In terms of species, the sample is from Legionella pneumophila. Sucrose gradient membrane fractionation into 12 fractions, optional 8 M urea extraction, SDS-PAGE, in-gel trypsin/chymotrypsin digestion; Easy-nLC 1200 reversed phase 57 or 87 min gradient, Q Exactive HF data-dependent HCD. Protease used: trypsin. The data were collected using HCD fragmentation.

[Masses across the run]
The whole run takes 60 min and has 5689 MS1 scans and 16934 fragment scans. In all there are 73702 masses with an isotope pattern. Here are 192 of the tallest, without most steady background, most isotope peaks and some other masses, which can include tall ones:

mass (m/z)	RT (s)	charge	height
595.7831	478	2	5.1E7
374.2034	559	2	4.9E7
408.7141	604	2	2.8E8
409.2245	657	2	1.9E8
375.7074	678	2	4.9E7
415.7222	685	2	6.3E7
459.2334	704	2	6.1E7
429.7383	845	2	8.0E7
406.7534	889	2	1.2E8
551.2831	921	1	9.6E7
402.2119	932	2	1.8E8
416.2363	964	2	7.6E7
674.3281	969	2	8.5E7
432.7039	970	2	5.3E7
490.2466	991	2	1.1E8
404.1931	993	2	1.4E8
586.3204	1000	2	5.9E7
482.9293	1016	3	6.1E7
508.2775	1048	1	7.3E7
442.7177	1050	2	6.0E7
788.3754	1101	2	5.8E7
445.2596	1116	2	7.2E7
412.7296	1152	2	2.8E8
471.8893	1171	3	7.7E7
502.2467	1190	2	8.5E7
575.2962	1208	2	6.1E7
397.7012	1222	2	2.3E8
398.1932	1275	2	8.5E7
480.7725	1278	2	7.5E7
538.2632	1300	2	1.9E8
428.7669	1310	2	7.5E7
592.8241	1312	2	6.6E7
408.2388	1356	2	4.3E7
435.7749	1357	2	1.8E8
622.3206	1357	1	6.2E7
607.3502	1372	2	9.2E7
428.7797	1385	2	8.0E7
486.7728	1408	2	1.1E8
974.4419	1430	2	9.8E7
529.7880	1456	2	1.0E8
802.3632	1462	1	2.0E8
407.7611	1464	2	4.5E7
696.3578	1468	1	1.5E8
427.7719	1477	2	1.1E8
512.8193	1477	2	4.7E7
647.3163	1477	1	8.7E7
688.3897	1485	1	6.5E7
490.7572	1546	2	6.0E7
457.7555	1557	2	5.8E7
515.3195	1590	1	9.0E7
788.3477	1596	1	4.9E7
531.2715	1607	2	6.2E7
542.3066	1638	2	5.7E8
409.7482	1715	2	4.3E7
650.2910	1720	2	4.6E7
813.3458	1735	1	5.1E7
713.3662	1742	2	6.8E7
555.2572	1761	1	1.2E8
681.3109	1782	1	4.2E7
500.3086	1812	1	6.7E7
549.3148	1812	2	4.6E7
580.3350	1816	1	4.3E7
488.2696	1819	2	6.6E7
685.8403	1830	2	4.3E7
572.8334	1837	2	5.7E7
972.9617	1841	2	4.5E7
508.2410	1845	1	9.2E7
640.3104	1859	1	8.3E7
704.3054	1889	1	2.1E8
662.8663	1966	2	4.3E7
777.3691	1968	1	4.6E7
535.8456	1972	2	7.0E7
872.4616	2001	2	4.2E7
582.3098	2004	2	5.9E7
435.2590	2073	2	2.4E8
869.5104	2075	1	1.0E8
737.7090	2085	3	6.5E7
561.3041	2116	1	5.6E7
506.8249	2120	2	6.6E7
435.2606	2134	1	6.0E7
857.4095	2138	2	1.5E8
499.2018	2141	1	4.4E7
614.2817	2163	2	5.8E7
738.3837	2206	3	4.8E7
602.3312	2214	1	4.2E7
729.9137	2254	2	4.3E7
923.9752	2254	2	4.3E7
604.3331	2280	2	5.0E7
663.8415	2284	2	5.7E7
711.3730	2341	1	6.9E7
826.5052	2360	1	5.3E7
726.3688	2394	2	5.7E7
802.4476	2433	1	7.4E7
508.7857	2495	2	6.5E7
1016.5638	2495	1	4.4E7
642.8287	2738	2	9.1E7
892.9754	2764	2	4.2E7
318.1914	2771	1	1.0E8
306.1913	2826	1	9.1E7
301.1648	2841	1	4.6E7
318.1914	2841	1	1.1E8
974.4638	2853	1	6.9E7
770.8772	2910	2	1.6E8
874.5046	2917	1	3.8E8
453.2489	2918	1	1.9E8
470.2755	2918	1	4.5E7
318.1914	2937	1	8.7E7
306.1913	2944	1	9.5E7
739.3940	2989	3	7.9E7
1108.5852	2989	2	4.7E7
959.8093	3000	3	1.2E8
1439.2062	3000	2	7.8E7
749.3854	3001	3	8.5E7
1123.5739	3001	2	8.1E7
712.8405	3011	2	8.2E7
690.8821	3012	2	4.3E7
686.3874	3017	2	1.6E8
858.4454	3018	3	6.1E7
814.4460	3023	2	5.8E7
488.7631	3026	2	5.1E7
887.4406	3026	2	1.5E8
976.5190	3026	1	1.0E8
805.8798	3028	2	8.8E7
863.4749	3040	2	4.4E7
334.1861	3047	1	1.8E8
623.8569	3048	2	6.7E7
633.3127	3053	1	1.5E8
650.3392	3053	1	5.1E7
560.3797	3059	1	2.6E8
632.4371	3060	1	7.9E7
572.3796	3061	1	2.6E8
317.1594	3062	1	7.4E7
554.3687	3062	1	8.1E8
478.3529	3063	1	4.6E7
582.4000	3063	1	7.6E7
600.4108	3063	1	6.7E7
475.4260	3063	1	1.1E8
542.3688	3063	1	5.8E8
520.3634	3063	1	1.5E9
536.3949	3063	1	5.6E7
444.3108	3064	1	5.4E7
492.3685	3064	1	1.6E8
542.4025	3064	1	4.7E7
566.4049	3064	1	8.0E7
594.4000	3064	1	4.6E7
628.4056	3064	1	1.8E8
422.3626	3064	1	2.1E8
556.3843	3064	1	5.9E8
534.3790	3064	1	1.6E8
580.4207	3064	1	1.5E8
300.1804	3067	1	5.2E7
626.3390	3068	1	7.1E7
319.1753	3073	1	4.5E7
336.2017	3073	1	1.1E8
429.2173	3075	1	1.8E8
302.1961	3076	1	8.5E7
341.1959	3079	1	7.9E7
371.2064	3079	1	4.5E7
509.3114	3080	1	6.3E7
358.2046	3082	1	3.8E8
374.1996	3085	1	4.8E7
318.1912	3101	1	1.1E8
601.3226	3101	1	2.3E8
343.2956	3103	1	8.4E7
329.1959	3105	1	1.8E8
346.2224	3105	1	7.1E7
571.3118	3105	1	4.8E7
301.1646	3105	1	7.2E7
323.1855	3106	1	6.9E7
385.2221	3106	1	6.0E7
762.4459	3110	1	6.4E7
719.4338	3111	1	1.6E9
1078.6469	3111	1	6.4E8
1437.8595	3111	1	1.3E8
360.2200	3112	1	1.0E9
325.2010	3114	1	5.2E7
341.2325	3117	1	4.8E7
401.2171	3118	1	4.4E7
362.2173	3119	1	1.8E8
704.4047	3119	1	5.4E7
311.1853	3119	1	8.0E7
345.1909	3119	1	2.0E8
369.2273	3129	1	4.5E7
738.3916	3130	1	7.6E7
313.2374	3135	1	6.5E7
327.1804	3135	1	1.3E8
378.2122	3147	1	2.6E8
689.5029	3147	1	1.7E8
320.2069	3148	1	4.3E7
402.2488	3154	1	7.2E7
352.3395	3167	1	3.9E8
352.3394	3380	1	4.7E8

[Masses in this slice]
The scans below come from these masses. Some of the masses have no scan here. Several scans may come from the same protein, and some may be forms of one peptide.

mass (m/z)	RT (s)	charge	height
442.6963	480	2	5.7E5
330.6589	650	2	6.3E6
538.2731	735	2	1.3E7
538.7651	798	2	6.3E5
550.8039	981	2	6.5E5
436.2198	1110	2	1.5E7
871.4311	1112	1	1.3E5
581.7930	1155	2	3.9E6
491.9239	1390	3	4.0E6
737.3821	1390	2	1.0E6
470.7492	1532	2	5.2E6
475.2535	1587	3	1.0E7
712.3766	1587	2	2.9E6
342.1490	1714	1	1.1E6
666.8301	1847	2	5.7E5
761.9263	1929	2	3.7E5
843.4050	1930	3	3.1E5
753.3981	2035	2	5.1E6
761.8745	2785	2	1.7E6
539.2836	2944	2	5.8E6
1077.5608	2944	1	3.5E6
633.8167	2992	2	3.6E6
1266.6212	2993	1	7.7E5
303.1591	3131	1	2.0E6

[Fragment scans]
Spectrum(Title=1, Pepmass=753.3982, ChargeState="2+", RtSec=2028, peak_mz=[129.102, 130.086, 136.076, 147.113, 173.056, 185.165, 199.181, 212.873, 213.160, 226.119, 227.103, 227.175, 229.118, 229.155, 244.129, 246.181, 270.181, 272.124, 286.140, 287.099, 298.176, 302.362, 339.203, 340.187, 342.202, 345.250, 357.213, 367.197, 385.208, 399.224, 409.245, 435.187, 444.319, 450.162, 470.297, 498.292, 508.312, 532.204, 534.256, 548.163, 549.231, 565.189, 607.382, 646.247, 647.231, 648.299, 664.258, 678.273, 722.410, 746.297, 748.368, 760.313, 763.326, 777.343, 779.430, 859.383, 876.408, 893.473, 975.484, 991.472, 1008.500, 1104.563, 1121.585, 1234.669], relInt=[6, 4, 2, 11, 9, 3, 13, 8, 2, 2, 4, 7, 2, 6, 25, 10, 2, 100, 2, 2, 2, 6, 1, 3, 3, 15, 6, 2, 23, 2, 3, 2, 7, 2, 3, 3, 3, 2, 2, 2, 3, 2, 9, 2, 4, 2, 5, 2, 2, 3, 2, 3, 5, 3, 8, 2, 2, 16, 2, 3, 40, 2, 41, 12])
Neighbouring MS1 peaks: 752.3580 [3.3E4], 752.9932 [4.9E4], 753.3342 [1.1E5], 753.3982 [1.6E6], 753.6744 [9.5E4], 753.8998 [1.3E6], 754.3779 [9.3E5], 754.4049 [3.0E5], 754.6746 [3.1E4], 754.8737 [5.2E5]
Suggested sequence: DGVILDNGDYVVVK (prob. 99%)
Source protein: Periplasmic chaperone PpiD (JBJ86_07665, A0AAN5PJ34)
Fragment assignments:
mz,ion
147.113,y1
246.181,y2
345.250,y3
444.319,y4
607.382,y5
722.410,y6
779.430,y7
893.473,y8
1008.500,y9
1121.585,y10
1234.669,y11
173.056,b2
272.124,b3
385.208,b4
498.292,b5
129.102,y1-H2O
130.086,y1-NH3
229.155,y2-NH3
991.472,y9-NH3
1104.563,y10-NH3
367.197,b4-H2O
244.129,a3
357.213,a4
470.297,a5
185.165,int(VI-CO)
199.181,int(IL-CO)
213.160,int(VI)
227.175,int(IL)
229.118,int(LD)
270.181,int(GVI)
287.099,int(DNG)
342.202,int(ILD)
435.187,int(GDYV)
450.162,int(NGDY)
136.076,imm. Y

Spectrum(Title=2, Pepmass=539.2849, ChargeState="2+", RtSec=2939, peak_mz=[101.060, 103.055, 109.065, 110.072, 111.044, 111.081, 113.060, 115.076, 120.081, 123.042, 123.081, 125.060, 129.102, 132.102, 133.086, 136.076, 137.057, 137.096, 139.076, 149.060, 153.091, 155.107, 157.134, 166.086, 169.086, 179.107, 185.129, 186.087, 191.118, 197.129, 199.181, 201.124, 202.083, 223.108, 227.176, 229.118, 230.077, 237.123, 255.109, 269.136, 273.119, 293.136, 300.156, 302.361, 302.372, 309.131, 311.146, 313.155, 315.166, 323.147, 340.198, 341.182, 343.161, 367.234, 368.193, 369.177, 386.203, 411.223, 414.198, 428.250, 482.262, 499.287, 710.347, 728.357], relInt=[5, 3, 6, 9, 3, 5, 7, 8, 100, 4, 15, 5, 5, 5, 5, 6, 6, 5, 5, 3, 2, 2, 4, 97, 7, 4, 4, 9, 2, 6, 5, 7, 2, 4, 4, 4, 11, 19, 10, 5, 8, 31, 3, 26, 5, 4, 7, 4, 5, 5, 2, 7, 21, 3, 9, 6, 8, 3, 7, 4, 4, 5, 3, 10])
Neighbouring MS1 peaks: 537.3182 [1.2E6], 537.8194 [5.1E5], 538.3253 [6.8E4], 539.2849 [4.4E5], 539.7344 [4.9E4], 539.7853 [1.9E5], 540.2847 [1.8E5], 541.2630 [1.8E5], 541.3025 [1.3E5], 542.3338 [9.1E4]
Suggested sequence: ANSLINDLAF (prob. 99%)
Source protein: Periplasmic chaperone PpiD (JBJ86_07665, A0AAN5PJ34)
Fragment assignments:
mz,ion
166.086,y1
237.123,y2
186.087,b2
273.119,b3
386.203,b4
499.287,b5
728.357,b7
255.109,b3-H2O
368.193,b4-H2O
369.177,b4-NH3
482.262,b5-NH3
710.347,b7-H2O
157.134,int(LA-CO)
185.129,int(LA)
199.181,int(LI-CO)
201.124,int(SL)
202.083,int(NS)
227.176,int(LI)
229.118,int(DL)
230.077,int(ND)
300.156,int(DLA)
315.166,int(NSL)
343.161,int(IND)
414.198,int(NDLA)
428.250,int(NSLI)
120.081,imm. F

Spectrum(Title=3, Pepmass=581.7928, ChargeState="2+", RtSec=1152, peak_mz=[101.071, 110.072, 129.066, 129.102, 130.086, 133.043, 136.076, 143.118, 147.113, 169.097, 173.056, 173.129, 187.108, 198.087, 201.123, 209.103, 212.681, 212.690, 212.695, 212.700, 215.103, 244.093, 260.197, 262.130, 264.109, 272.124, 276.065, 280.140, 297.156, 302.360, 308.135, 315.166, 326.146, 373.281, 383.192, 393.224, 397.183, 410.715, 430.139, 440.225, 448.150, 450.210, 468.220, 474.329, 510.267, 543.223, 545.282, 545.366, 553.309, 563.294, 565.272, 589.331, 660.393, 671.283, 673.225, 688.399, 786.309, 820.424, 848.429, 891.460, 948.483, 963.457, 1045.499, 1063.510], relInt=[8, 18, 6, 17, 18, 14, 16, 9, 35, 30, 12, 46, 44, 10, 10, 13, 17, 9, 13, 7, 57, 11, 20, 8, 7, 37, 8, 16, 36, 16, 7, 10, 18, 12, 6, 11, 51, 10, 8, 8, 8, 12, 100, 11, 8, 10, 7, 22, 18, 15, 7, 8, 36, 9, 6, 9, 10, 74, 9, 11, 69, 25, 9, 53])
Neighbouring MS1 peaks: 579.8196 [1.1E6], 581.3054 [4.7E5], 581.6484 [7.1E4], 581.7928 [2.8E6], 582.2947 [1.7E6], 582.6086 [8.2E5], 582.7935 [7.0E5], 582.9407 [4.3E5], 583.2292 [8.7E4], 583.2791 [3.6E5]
Suggested sequence: VDGAC[Carbamidomethyl]DATIIK (prob. 99%)
Source protein: LphA (DotK) (lphA, O53086)
Fragment assignments:
mz,ion
147.113,y1
260.197,y2
373.281,y3
474.329,y4
545.366,y5
660.393,y6
820.424,y7
410.715,y7++
891.460,y8
948.483,y9
1063.510,y10
215.103,b2
272.124,b3
129.102,y1-H2O
130.086,y1-NH3
1045.499,y10-H2O
187.108,a2
101.071,int(GA-CO)
129.066,int(GA)
173.056,int(DG)
244.093,int(DGA)
276.065,int(C[Carbamidomethyl]D)
448.150,int(C[Carbamidomethyl]DAT)
133.043,imm. C(cam)

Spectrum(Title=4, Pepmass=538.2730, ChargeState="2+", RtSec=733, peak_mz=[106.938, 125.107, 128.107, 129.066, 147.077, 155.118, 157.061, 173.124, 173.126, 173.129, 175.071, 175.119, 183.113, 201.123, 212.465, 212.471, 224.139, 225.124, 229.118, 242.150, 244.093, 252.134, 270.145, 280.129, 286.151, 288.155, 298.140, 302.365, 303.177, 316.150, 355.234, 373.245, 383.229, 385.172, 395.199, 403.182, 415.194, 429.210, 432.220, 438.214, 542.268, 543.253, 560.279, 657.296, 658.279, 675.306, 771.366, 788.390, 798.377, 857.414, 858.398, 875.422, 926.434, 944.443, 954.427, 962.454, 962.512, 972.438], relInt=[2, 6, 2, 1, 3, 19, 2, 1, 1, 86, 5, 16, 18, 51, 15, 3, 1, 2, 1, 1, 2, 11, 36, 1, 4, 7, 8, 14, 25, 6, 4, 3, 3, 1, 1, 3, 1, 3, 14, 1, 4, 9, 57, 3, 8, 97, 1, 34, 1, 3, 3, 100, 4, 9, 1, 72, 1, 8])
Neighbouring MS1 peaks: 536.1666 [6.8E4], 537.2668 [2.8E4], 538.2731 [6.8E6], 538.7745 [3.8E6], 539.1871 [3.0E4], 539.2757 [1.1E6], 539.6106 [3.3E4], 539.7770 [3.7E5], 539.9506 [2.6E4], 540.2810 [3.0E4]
Suggested sequence: LSSLDQEQR (prob. 99%)
Source protein: Periplasmic chaperone PpiD (JBJ86_07665, A0AAN5PJ34)
Fragment assignments:
mz,ion
175.119,y1
303.177,y2
432.220,y3
560.279,y4
675.306,y5
788.390,y6
875.422,y7
438.214,y7++
962.454,y8
201.123,b2
288.155,b3
286.151,y2-NH3
415.194,y3-NH3
542.268,y4-H2O
543.253,y4-NH3
657.296,y5-H2O
658.279,y5-NH3
771.366,y6-NH3
857.414,y7-H2O
858.398,y7-NH3
429.210,y7-H2O++
944.443,y8-H2O
183.113,b2-H2O
270.145,b3-H2O
383.229,b4-H2O
173.129,a2
147.077,int(SS-CO)
157.061,int(SS-H2O)
175.071,int(SS)
229.118,int(LD)
244.093,int(DQ)
298.140,int(SLD-H2O)
316.150,int(SLD)
403.182,int(SSLD)

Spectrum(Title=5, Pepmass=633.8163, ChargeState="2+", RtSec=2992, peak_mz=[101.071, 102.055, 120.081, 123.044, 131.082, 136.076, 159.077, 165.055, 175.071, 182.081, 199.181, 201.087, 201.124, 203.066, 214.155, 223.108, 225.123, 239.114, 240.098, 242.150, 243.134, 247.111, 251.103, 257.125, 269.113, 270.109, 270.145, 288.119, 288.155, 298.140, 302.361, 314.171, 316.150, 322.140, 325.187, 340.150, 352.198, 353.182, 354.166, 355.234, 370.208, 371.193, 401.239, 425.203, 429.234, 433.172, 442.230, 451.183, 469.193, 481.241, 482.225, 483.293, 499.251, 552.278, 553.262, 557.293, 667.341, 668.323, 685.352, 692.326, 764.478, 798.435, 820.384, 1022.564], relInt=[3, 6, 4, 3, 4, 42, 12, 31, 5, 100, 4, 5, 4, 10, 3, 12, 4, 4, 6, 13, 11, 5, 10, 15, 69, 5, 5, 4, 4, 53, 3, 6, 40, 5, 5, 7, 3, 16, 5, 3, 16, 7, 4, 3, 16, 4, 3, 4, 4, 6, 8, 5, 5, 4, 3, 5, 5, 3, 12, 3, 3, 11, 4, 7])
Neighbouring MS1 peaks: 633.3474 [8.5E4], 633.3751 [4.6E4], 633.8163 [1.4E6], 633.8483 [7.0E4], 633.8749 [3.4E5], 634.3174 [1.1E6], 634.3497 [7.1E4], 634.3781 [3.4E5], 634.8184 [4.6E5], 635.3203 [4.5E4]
Suggested sequence: DSLIQQIEASY (prob. 99%)
Source protein: Periplasmic chaperone PpiD (JBJ86_07665, A0AAN5PJ34)
Fragment assignments:
mz,ion
182.081,y1
269.113,y2
340.150,y3
469.193,y4
203.066,b2
316.150,b3
429.234,b4
557.293,b5
685.352,b6
798.435,b7
251.103,y2-H2O
322.140,y3-H2O
451.183,y4-H2O
692.326,y6-H2O
820.384,y7-H2O
298.140,b3-H2O
667.341,b6-H2O
668.323,b6-NH3
175.071,a2
288.155,a3
401.239,a4
131.082,int(AS-CO)
159.077,int(AS)
201.087,int(EA)
201.124,int(SL)
214.155,int(IQ-CO)
225.123,int(IE-H2O)
242.150,int(IQ)
243.134,int(IE)
257.125,int(QQ)
270.109,int(EAS-H2O)
288.119,int(EAS)
314.171,int(IEA)
353.182,int(QIE-H2O)
355.234,int(LIQ)
370.208,int(IQQ)
371.193,int(QIE)
442.230,int(QIEA)
483.293,int(LIQQ)
499.251,int(QQIE)
101.071,imm. Q
102.055,imm. E
136.076,imm. Y

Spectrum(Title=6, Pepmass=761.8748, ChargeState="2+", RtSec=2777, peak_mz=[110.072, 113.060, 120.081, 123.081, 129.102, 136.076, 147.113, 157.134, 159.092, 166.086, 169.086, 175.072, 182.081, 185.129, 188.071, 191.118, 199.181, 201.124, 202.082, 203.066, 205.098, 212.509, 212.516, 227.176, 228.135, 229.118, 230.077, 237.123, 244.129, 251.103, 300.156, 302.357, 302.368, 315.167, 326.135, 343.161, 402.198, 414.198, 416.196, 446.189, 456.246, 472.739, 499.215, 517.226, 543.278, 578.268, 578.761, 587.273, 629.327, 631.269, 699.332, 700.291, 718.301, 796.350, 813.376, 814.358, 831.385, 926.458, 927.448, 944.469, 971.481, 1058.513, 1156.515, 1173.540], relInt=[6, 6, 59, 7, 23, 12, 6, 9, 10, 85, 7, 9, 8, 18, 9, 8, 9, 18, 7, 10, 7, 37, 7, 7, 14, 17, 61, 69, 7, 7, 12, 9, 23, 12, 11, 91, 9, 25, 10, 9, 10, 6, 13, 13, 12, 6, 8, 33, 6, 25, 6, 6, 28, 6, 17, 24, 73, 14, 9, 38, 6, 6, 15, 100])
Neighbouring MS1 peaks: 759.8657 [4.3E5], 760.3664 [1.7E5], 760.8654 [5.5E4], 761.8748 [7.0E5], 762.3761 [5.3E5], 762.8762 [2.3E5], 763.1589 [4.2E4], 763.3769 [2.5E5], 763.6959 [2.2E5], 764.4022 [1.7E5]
Relative to scan 2, this peptide measures about 445.18 Da heavier. Shared peaks include scan 2's y1 and y2. Moved by the same mass: that scan's b2 to 631.269 (b6 here), b3 to 718.301 (b7 here), b4 to 831.385 (b8 here), b5 to 944.469 (b9 here), b7 to 1173.540 (b11 here).
Suggested sequence: DSDKANSLINDLAF (prob. 99%)
Source protein: Periplasmic chaperone PpiD (JBJ86_07665, A0AAN5PJ34)
Fragment assignments:
mz,ion
166.086,y1
237.123,y2
203.066,b2
446.189,b4
517.226,b5
631.269,b6
718.301,b7
831.385,b8
416.196,b8++
944.469,b9
472.739,b9++
1058.513,b10
1173.540,b11
587.273,b11++
499.215,b5-H2O
700.291,b7-H2O
813.376,b8-H2O
814.358,b8-NH3
926.458,b9-H2O
927.448,b9-NH3
1156.515,b11-NH3
578.268,b11-H2O++
578.761,b11-NH3++
175.072,a2
157.134,int(LA-CO)
185.129,int(LA)
199.181,int(LI-CO)
201.124,int(SL)
202.082,int(NS)
227.176,int(LI)
228.135,int(IN)
229.118,int(DL)
230.077,int(ND)
244.129,int(DK)
300.156,int(DLA)
315.167,int(DKA)
343.161,int(IND)
402.198,int(SDKA)
414.198,int(NDLA)
456.246,int(LIND)
120.081,imm. F

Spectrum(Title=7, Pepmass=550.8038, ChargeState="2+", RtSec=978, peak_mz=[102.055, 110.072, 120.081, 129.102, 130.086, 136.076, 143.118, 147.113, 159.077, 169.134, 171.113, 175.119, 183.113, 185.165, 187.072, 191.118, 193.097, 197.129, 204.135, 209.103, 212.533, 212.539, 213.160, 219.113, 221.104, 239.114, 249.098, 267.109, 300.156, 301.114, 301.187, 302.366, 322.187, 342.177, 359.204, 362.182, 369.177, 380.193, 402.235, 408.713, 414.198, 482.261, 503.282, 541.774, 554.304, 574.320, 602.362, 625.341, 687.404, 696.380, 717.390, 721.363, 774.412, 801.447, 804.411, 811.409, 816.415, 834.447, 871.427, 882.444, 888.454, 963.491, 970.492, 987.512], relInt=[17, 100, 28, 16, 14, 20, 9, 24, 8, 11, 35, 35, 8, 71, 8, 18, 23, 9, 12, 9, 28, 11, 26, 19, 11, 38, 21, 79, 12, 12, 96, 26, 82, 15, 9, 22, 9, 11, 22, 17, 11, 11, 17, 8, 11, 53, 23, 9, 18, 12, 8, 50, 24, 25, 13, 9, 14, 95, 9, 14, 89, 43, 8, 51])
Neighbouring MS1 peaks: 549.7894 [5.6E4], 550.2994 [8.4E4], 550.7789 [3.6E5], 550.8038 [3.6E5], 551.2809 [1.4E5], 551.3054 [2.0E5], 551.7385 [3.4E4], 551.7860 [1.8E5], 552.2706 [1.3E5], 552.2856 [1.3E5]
Suggested sequence: IGENLATTPGK (prob. 99%)
Source protein: Poly-beta-hydroxybutyrate polymerase (lpg0599, Q5ZXY1)
Fragment assignments:
mz,ion
147.113,y1
204.135,y2
301.187,y3
402.235,y4
503.282,y5
574.320,y6
687.404,y7
801.447,y8
987.512,y10
171.113,b2
300.156,b3
414.198,b4
129.102,y1-H2O
130.086,y1-NH3
970.492,y10-NH3
143.118,a2
301.114,int(GEN)
102.055,imm. E
Probable second peptide in the scan: HEIGSAFPSR (2+, m/z 550.78): y1 175.119, b2 267.109, y3 359.204, b3 380.193, y7 721.363, y8 834.447, y9 963.491

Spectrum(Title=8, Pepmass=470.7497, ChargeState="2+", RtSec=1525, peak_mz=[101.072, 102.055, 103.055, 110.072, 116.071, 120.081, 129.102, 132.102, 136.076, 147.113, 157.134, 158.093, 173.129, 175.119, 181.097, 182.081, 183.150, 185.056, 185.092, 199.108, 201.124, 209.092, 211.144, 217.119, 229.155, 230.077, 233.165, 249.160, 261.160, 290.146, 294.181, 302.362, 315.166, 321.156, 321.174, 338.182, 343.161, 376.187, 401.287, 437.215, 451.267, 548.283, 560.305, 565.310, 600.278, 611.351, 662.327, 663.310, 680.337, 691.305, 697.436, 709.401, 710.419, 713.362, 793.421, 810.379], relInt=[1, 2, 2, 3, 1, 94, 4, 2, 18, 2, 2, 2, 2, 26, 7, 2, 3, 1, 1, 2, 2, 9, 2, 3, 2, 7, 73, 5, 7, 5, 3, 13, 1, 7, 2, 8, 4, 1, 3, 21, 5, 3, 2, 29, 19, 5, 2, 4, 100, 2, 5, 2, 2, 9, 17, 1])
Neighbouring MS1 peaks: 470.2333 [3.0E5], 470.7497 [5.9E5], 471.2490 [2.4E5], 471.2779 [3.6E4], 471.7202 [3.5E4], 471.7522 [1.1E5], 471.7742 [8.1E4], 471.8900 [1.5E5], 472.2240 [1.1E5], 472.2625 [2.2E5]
Suggested sequence: FVENYIR (prob. 50%)
Source protein: Regulatory protein RecX (recX, P37864), if the peptide is right
Fragment assignments:
mz,ion
175.119,y1
451.267,y3
565.310,y4
793.421,y6
376.187,b3
158.093,y1-NH3
548.283,y4-NH3
343.161,int(VEN)
102.055,imm. E
120.081,imm. F
136.076,imm. Y

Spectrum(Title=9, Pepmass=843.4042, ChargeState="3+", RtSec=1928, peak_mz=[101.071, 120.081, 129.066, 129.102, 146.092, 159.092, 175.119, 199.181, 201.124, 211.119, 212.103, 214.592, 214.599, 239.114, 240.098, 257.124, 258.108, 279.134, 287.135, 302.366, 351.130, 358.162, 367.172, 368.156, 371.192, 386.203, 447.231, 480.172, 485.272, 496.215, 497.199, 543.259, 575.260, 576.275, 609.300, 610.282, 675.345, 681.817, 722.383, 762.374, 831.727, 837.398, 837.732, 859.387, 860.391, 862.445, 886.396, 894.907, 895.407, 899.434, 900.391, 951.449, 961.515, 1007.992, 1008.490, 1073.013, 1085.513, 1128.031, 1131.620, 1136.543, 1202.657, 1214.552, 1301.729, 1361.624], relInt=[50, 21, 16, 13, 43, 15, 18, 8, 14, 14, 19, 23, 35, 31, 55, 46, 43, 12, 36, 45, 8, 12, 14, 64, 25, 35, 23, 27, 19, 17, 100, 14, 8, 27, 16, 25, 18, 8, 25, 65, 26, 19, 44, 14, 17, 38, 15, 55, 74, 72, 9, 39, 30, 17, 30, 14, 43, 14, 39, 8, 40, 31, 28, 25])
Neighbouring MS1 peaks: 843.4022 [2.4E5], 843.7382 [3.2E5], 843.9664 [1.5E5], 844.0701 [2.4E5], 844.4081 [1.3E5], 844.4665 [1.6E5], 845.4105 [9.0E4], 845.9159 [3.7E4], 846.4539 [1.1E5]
Suggested sequence: QQQELIANNQFEWHSVENASR (prob. 99%)
Source protein: Periplasmic chaperone PpiD (JBJ86_07665, A0AAN5PJ34)
Fragment assignments:
mz,ion
175.119,y1
447.231,y4
576.275,y5
675.345,y6
762.374,y7
899.434,y8
1085.513,y9
543.259,y9++
1214.552,y10
1361.624,y11
859.387,y14++
894.907,y15++
951.449,y16++
1007.992,y17++
1136.543,y19++
257.124,b2
886.396,y15-NH3++
1128.031,y19-NH3++
239.114,b2-H2O
240.098,b2-NH3
367.172,b3-H2O
368.156,b3-NH3
496.215,b4-H2O
497.199,b4-NH3
609.300,b5-H2O
610.282,b5-NH3
722.383,b6-H2O
101.071,a1
837.398,precursor-H2O+++
837.732,precursor-NH3+++
258.108,int(QE)
371.192,int(QEL)
120.081,imm. F
159.092,imm. W
895.407,y15++ M+1
1008.490,y17++ M+1

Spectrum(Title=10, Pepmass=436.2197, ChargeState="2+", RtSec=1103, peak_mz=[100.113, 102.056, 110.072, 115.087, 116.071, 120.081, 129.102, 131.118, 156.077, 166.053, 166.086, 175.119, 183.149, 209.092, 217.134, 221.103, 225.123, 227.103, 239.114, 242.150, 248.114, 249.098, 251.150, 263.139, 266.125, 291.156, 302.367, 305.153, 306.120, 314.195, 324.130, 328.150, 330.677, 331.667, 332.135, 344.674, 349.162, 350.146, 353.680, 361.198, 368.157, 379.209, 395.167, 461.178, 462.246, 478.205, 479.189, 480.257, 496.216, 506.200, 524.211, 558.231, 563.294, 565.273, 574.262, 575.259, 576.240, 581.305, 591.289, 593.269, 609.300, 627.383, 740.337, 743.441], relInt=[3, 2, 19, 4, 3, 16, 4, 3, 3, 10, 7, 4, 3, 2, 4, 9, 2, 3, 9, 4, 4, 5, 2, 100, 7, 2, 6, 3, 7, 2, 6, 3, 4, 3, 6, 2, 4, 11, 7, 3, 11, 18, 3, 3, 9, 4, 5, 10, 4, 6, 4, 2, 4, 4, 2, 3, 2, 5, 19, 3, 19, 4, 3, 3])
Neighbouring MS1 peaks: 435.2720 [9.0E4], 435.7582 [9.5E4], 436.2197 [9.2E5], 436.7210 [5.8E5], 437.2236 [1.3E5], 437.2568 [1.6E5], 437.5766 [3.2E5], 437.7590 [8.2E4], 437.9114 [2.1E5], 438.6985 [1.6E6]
Suggested sequence: IQHTEPF (prob. 95%)
Source protein: Periplasmic chaperone PpiD (JBJ86_07665, A0AAN5PJ34)
Fragment assignments:
mz,ion
166.086,y1
263.139,y2
242.150,b2
379.209,b3
480.257,b4
609.300,b5
305.153,b5++
353.680,b6++
740.337,y6-H2O
225.123,b2-NH3
361.198,b3-H2O
462.246,b4-H2O
591.289,b5-H2O
344.674,b6-H2O++
581.305,a5
209.092,int(EP-H2O)
221.103,int(HT-H2O)
227.103,int(EP)
239.114,int(HT)
266.125,int(QH)
328.150,int(TEP)
350.146,int(HTE-H2O)
368.157,int(HTE)
496.216,int(QHTE)
102.056,imm. E
110.072,imm. H
120.081,imm. F

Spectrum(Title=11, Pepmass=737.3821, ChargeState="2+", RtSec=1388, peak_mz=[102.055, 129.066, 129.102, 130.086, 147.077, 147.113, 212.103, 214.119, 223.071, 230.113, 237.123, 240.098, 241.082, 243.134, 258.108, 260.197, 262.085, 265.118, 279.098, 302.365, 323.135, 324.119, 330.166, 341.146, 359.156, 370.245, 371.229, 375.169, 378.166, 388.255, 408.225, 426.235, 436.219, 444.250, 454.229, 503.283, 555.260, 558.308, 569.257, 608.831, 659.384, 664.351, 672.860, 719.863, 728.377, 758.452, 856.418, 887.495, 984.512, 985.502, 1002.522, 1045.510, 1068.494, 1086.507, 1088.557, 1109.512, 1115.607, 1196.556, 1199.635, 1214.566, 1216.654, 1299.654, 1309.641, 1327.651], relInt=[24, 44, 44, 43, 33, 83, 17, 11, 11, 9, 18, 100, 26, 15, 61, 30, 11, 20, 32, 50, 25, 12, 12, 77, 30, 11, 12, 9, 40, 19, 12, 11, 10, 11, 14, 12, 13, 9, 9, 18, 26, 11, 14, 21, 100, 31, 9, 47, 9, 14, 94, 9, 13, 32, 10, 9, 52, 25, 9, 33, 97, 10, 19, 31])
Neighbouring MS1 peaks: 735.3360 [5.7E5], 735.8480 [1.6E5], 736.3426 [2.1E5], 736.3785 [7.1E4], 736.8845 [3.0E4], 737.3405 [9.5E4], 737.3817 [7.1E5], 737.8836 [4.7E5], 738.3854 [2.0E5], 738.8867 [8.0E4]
Suggested sequence: EQTLDEVRDQIK (prob. 99%)
Source protein: Periplasmic chaperone PpiD (JBJ86_07665, A0AAN5PJ34)
Fragment assignments:
mz,ion
147.113,y1
260.197,y2
388.255,y3
503.283,y4
659.384,y5
758.452,y6
887.495,y7
444.250,y7++
1002.522,y8
1115.607,y9
558.308,y9++
1216.654,y10
608.831,y10++
672.860,y11++
258.108,b2
359.156,b3
1086.507,b9
1214.566,b10
1327.651,b11
129.102,y1-H2O
130.086,y1-NH3
370.245,y3-H2O
371.229,y3-NH3
984.512,y8-H2O
985.502,y8-NH3
1199.635,y10-NH3
664.351,y11-NH3++
240.098,b2-H2O
241.082,b2-NH3
341.146,b3-H2O
454.229,b4-H2O
569.257,b5-H2O
1068.494,b9-H2O
1196.556,b10-H2O
1309.641,b11-H2O
102.055,a1
230.113,a2
1299.654,a11
728.377,precursor-H2O++
330.166,int(TLD)

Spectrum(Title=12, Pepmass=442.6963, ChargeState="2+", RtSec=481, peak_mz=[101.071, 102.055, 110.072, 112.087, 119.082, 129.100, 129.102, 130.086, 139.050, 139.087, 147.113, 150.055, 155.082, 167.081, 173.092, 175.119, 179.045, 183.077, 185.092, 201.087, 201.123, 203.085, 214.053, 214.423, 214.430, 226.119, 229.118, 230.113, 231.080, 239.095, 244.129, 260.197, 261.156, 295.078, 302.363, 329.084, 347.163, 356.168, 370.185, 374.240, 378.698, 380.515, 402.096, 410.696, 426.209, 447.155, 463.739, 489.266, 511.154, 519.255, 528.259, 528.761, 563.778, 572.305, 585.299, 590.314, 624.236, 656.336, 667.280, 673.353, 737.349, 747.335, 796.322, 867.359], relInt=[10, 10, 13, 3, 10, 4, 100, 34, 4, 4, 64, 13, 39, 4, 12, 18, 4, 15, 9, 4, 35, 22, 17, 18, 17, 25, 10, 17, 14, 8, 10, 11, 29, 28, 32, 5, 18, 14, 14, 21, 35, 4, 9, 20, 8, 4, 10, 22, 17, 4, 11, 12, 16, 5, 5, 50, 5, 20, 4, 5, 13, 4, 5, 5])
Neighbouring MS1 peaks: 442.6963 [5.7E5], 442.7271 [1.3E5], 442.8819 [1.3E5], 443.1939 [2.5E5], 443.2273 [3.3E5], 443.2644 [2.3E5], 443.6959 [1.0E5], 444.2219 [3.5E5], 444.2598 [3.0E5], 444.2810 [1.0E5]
Suggested sequence: M[Oxidation]M[Oxidation]TDLNK (prob. 99%)
Source protein: LphA (DotK) (lphA, O53086)
Fragment assignments:
mz,ion
147.113,y1
261.156,y2
374.240,y3
489.266,y4
590.314,y5
737.349,y6
295.078,b2
511.154,b4
624.236,b5
129.102,y1-H2O
130.086,y1-NH3
244.129,y2-NH3
572.305,y5-H2O
673.353,y6-CH4SO
231.080,b2-CH4SO
447.155,b4-CH4SO
410.696,precursor-CH4SO++

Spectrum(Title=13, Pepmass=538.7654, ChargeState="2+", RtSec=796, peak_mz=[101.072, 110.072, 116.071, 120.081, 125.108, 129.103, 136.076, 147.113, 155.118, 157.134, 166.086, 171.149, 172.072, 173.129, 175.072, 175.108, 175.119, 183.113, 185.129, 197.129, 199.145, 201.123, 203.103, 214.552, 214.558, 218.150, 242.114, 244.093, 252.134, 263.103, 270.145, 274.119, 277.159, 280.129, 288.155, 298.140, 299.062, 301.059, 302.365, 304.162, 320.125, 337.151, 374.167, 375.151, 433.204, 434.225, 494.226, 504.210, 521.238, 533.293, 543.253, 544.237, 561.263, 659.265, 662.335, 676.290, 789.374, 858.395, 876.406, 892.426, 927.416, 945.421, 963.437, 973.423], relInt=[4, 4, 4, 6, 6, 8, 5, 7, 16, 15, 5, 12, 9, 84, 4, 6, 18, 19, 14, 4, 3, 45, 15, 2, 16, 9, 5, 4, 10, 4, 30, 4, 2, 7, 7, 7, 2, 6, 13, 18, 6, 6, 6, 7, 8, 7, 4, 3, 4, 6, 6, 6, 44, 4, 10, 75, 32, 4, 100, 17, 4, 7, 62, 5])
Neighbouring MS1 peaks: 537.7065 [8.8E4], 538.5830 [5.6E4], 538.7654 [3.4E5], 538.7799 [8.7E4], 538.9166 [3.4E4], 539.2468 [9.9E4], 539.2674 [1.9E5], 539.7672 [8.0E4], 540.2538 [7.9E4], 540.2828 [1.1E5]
Relative to scan 4, the neutral mass is about 0.98 Da heavier. Recurring here: scan 4's b2, b3 and y1. Moved by the same mass: scan 4's y2 to 304.162, y3 to 433.204, y4 to 561.263, y5 to 676.290, y6 to 789.374.
Suggested sequence: LSSLDQEQ[Deamidated]R (prob. 99%)
Source protein: Periplasmic chaperone PpiD (JBJ86_07665, A0AAN5PJ34)
Fragment assignments:
mz,ion
175.119,y1
304.162,y2
433.204,y3
561.263,y4
676.290,y5
789.374,y6
876.406,y7
963.437,y8
201.123,b2
288.155,b3
543.253,y4-H2O
544.237,y4-NH3
659.265,y5-NH3
858.395,y7-H2O
945.421,y8-H2O
183.113,b2-H2O
270.145,b3-H2O
173.129,a2
175.072,int(SS)
244.093,int(DQ)
101.072,imm. Q

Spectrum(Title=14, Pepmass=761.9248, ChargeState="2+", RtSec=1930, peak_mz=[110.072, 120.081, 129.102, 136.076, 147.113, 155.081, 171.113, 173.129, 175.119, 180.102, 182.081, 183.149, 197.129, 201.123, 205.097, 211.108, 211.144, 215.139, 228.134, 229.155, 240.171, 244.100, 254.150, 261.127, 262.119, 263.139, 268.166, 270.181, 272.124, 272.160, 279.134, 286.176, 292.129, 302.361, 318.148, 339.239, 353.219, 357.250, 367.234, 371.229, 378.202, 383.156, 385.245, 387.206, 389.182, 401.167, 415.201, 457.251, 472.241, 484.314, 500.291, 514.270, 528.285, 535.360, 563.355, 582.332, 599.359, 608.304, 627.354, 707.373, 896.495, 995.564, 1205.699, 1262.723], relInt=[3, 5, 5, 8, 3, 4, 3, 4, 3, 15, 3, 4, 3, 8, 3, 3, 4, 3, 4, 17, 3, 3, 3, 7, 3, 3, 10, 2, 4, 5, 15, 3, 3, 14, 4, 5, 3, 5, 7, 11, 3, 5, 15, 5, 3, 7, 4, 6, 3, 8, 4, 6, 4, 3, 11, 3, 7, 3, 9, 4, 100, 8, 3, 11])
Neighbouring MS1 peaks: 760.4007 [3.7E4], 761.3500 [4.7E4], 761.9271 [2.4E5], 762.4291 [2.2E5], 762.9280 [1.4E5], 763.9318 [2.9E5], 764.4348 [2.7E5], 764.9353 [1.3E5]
Suggested sequence: LM[Oxidation]GPIVPGATLPGGAR (prob. 90%)
Source protein: 2-methylcitrate dehydratase (JBK99_02055, A0AAN5PZB3)
Fragment assignments:
mz,ion
175.119,y1
457.251,y5
896.495,y10
995.564,y11
1205.699,y13
1262.723,y14
261.127,b2
318.148,b3
415.201,b4
528.285,b5
627.354,b6
197.129,b2-CH4SO
254.150,b3-CH4SO
563.355,b6-CH4SO
387.206,a4
500.291,a5
599.359,a6
268.166,int(GPI)
286.176,int(ATL)
367.234,int(GPIV)

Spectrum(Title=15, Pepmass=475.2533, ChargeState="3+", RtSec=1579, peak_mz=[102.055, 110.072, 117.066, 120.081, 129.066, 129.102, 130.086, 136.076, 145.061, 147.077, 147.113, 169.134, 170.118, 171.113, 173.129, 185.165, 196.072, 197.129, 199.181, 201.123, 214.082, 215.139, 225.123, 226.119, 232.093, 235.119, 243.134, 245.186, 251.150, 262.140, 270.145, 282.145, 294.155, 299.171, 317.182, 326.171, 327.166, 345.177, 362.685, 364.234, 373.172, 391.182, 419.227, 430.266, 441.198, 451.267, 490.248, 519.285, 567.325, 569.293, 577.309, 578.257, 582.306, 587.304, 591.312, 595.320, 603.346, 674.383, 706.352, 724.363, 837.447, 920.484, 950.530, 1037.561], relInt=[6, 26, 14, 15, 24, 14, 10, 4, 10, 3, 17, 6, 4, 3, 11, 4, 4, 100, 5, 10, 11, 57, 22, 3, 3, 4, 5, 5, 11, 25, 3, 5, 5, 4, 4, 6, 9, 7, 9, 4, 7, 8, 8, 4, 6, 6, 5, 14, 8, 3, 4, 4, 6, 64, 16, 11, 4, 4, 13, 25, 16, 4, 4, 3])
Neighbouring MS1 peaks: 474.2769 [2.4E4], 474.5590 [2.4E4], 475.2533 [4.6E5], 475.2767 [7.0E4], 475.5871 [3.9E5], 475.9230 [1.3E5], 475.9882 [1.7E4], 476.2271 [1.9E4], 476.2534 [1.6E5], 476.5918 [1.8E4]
Suggested sequence: EIGSSLLHPVEDK (prob. 99%)
Source protein: Periplasmic chaperone PpiD (JBJ86_07665, A0AAN5PJ34)
Fragment assignments:
mz,ion
147.113,y1
262.140,y2
391.182,y3
490.248,y4
294.155,y5++
724.363,y6
362.685,y6++
950.530,y8
1037.561,y9
519.285,y9++
591.312,y11++
243.134,b2
587.304,b6
837.447,b8
419.227,b8++
129.102,y1-H2O
130.086,y1-NH3
373.172,y3-H2O
706.352,y6-H2O
582.306,y11-H2O++
225.123,b2-H2O
282.145,b3-H2O
569.293,b6-H2O
102.055,a1
215.139,a2
117.066,int(GS-CO)
145.061,int(GS)
169.134,int(PV-CO)
171.113,int(IG)
173.129,int(SL-CO)
197.129,int(PV)
201.123,int(SL)
214.082,int(GSS-H2O)
232.093,int(GSS)
235.119,int(HP)
251.150,int(LH)
326.171,int(PVE)
345.177,int(IGSS)
364.234,int(LLH)
441.198,int(PVED)
451.267,int(SLLH)
110.072,imm. H

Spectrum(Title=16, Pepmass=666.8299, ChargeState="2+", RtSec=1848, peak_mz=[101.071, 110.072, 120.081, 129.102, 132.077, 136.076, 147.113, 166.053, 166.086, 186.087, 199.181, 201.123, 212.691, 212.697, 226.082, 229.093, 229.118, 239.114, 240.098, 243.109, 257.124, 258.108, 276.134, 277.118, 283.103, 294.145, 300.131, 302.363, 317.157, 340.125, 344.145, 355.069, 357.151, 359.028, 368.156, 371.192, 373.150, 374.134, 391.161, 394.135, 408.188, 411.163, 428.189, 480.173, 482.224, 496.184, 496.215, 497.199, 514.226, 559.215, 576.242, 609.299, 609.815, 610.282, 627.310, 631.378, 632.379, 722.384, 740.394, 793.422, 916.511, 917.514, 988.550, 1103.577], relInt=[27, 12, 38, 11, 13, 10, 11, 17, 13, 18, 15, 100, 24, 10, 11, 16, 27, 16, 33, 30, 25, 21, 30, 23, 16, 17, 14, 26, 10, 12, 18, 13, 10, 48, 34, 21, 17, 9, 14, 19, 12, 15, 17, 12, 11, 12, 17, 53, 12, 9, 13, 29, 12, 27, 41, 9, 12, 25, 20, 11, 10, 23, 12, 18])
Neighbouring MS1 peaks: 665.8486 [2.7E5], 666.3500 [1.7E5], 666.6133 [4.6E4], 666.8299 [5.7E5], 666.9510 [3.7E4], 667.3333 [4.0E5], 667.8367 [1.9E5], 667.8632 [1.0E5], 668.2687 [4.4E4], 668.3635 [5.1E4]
Suggested sequence: QQQELIANNQF (prob. 99%)
Source protein: Periplasmic chaperone PpiD (JBJ86_07665, A0AAN5PJ34)
Fragment assignments:
mz,ion
166.086,y1
294.145,y2
408.188,y3
257.124,b2
514.226,b4
627.310,b5
740.394,b6
276.134,y2-H2O
277.118,y2-NH3
391.161,y3-NH3
576.242,y5-NH3
239.114,b2-H2O
240.098,b2-NH3
368.156,b3-NH3
496.215,b4-H2O
497.199,b4-NH3
609.299,b5-H2O
610.282,b5-NH3
722.384,b6-H2O
793.422,b7-H2O
101.071,a1
300.131,int(ANN)
357.151,int(NNQ)
371.192,int(QEL)
428.189,int(ANNQ)
120.081,imm. F

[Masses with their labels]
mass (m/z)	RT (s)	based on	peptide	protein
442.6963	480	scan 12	M[Oxidation]M[Oxidation]TDLNK	lphA
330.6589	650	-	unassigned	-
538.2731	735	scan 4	LSSLDQEQR	Periplasmic chaperone PpiD (A0AAN5PJ34)
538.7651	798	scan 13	LSSLDQEQ[Deamidated]R	Periplasmic chaperone PpiD (A0AAN5PJ34)
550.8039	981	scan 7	IGENLATTPGK	Poly-beta-hydroxybutyrate polymerase (Q5ZXY1)
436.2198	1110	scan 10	IQHTEPF	Periplasmic chaperone PpiD (A0AAN5PJ34)
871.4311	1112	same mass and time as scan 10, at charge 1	IQHTEPF	Periplasmic chaperone PpiD (A0AAN5PJ34)
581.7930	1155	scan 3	VDGAC[Carbamidomethyl]DATIIK	lphA
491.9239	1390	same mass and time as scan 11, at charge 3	EQTLDEVRDQIK	Periplasmic chaperone PpiD (A0AAN5PJ34)
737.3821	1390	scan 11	EQTLDEVRDQIK	Periplasmic chaperone PpiD (A0AAN5PJ34)
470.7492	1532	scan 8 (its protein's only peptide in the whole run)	FVENYIR (uncertain)	recX, if the peptide is right (rests on one peptide)
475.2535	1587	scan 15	EIGSSLLHPVEDK	Periplasmic chaperone PpiD (A0AAN5PJ34)
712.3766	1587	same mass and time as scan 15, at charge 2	EIGSSLLHPVEDK	Periplasmic chaperone PpiD (A0AAN5PJ34)
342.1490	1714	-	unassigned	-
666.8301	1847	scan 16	QQQELIANNQF	Periplasmic chaperone PpiD (A0AAN5PJ34)
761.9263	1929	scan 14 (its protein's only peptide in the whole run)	LM[Oxidation]GPIVPGATLPGGAR	2-methylcitrate dehydratase (A0AAN5PZB3) (rests on one peptide)
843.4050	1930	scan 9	QQQELIANNQFEWHSVENASR	Periplasmic chaperone PpiD (A0AAN5PJ34)
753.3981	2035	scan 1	DGVILDNGDYVVVK	Periplasmic chaperone PpiD (A0AAN5PJ34)
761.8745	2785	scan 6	DSDKANSLINDLAF	Periplasmic chaperone PpiD (A0AAN5PJ34)
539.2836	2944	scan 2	ANSLINDLAF	Periplasmic chaperone PpiD (A0AAN5PJ34)
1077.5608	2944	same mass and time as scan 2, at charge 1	ANSLINDLAF	Periplasmic chaperone PpiD (A0AAN5PJ34)
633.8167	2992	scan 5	DSLIQQIEASY	Periplasmic chaperone PpiD (A0AAN5PJ34)
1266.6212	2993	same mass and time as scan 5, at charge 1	DSLIQQIEASY	Periplasmic chaperone PpiD (A0AAN5PJ34)
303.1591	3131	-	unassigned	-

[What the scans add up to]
- Scans 1, 2, 4, 5, 6, 9, 10, 11, 13, 15 and 16: 10 peptides of Periplasmic chaperone PpiD (JBJ86_07665, A0AAN5PJ34). These scans cover residues 421-427, 481-492, 506-553, 562-575 and 584-603 of its 624 residues.
- Scans 3 and 12: 2 peptides of LphA (DotK) (lphA, O53086). These scans cover residues 45-62 of its 189 residues.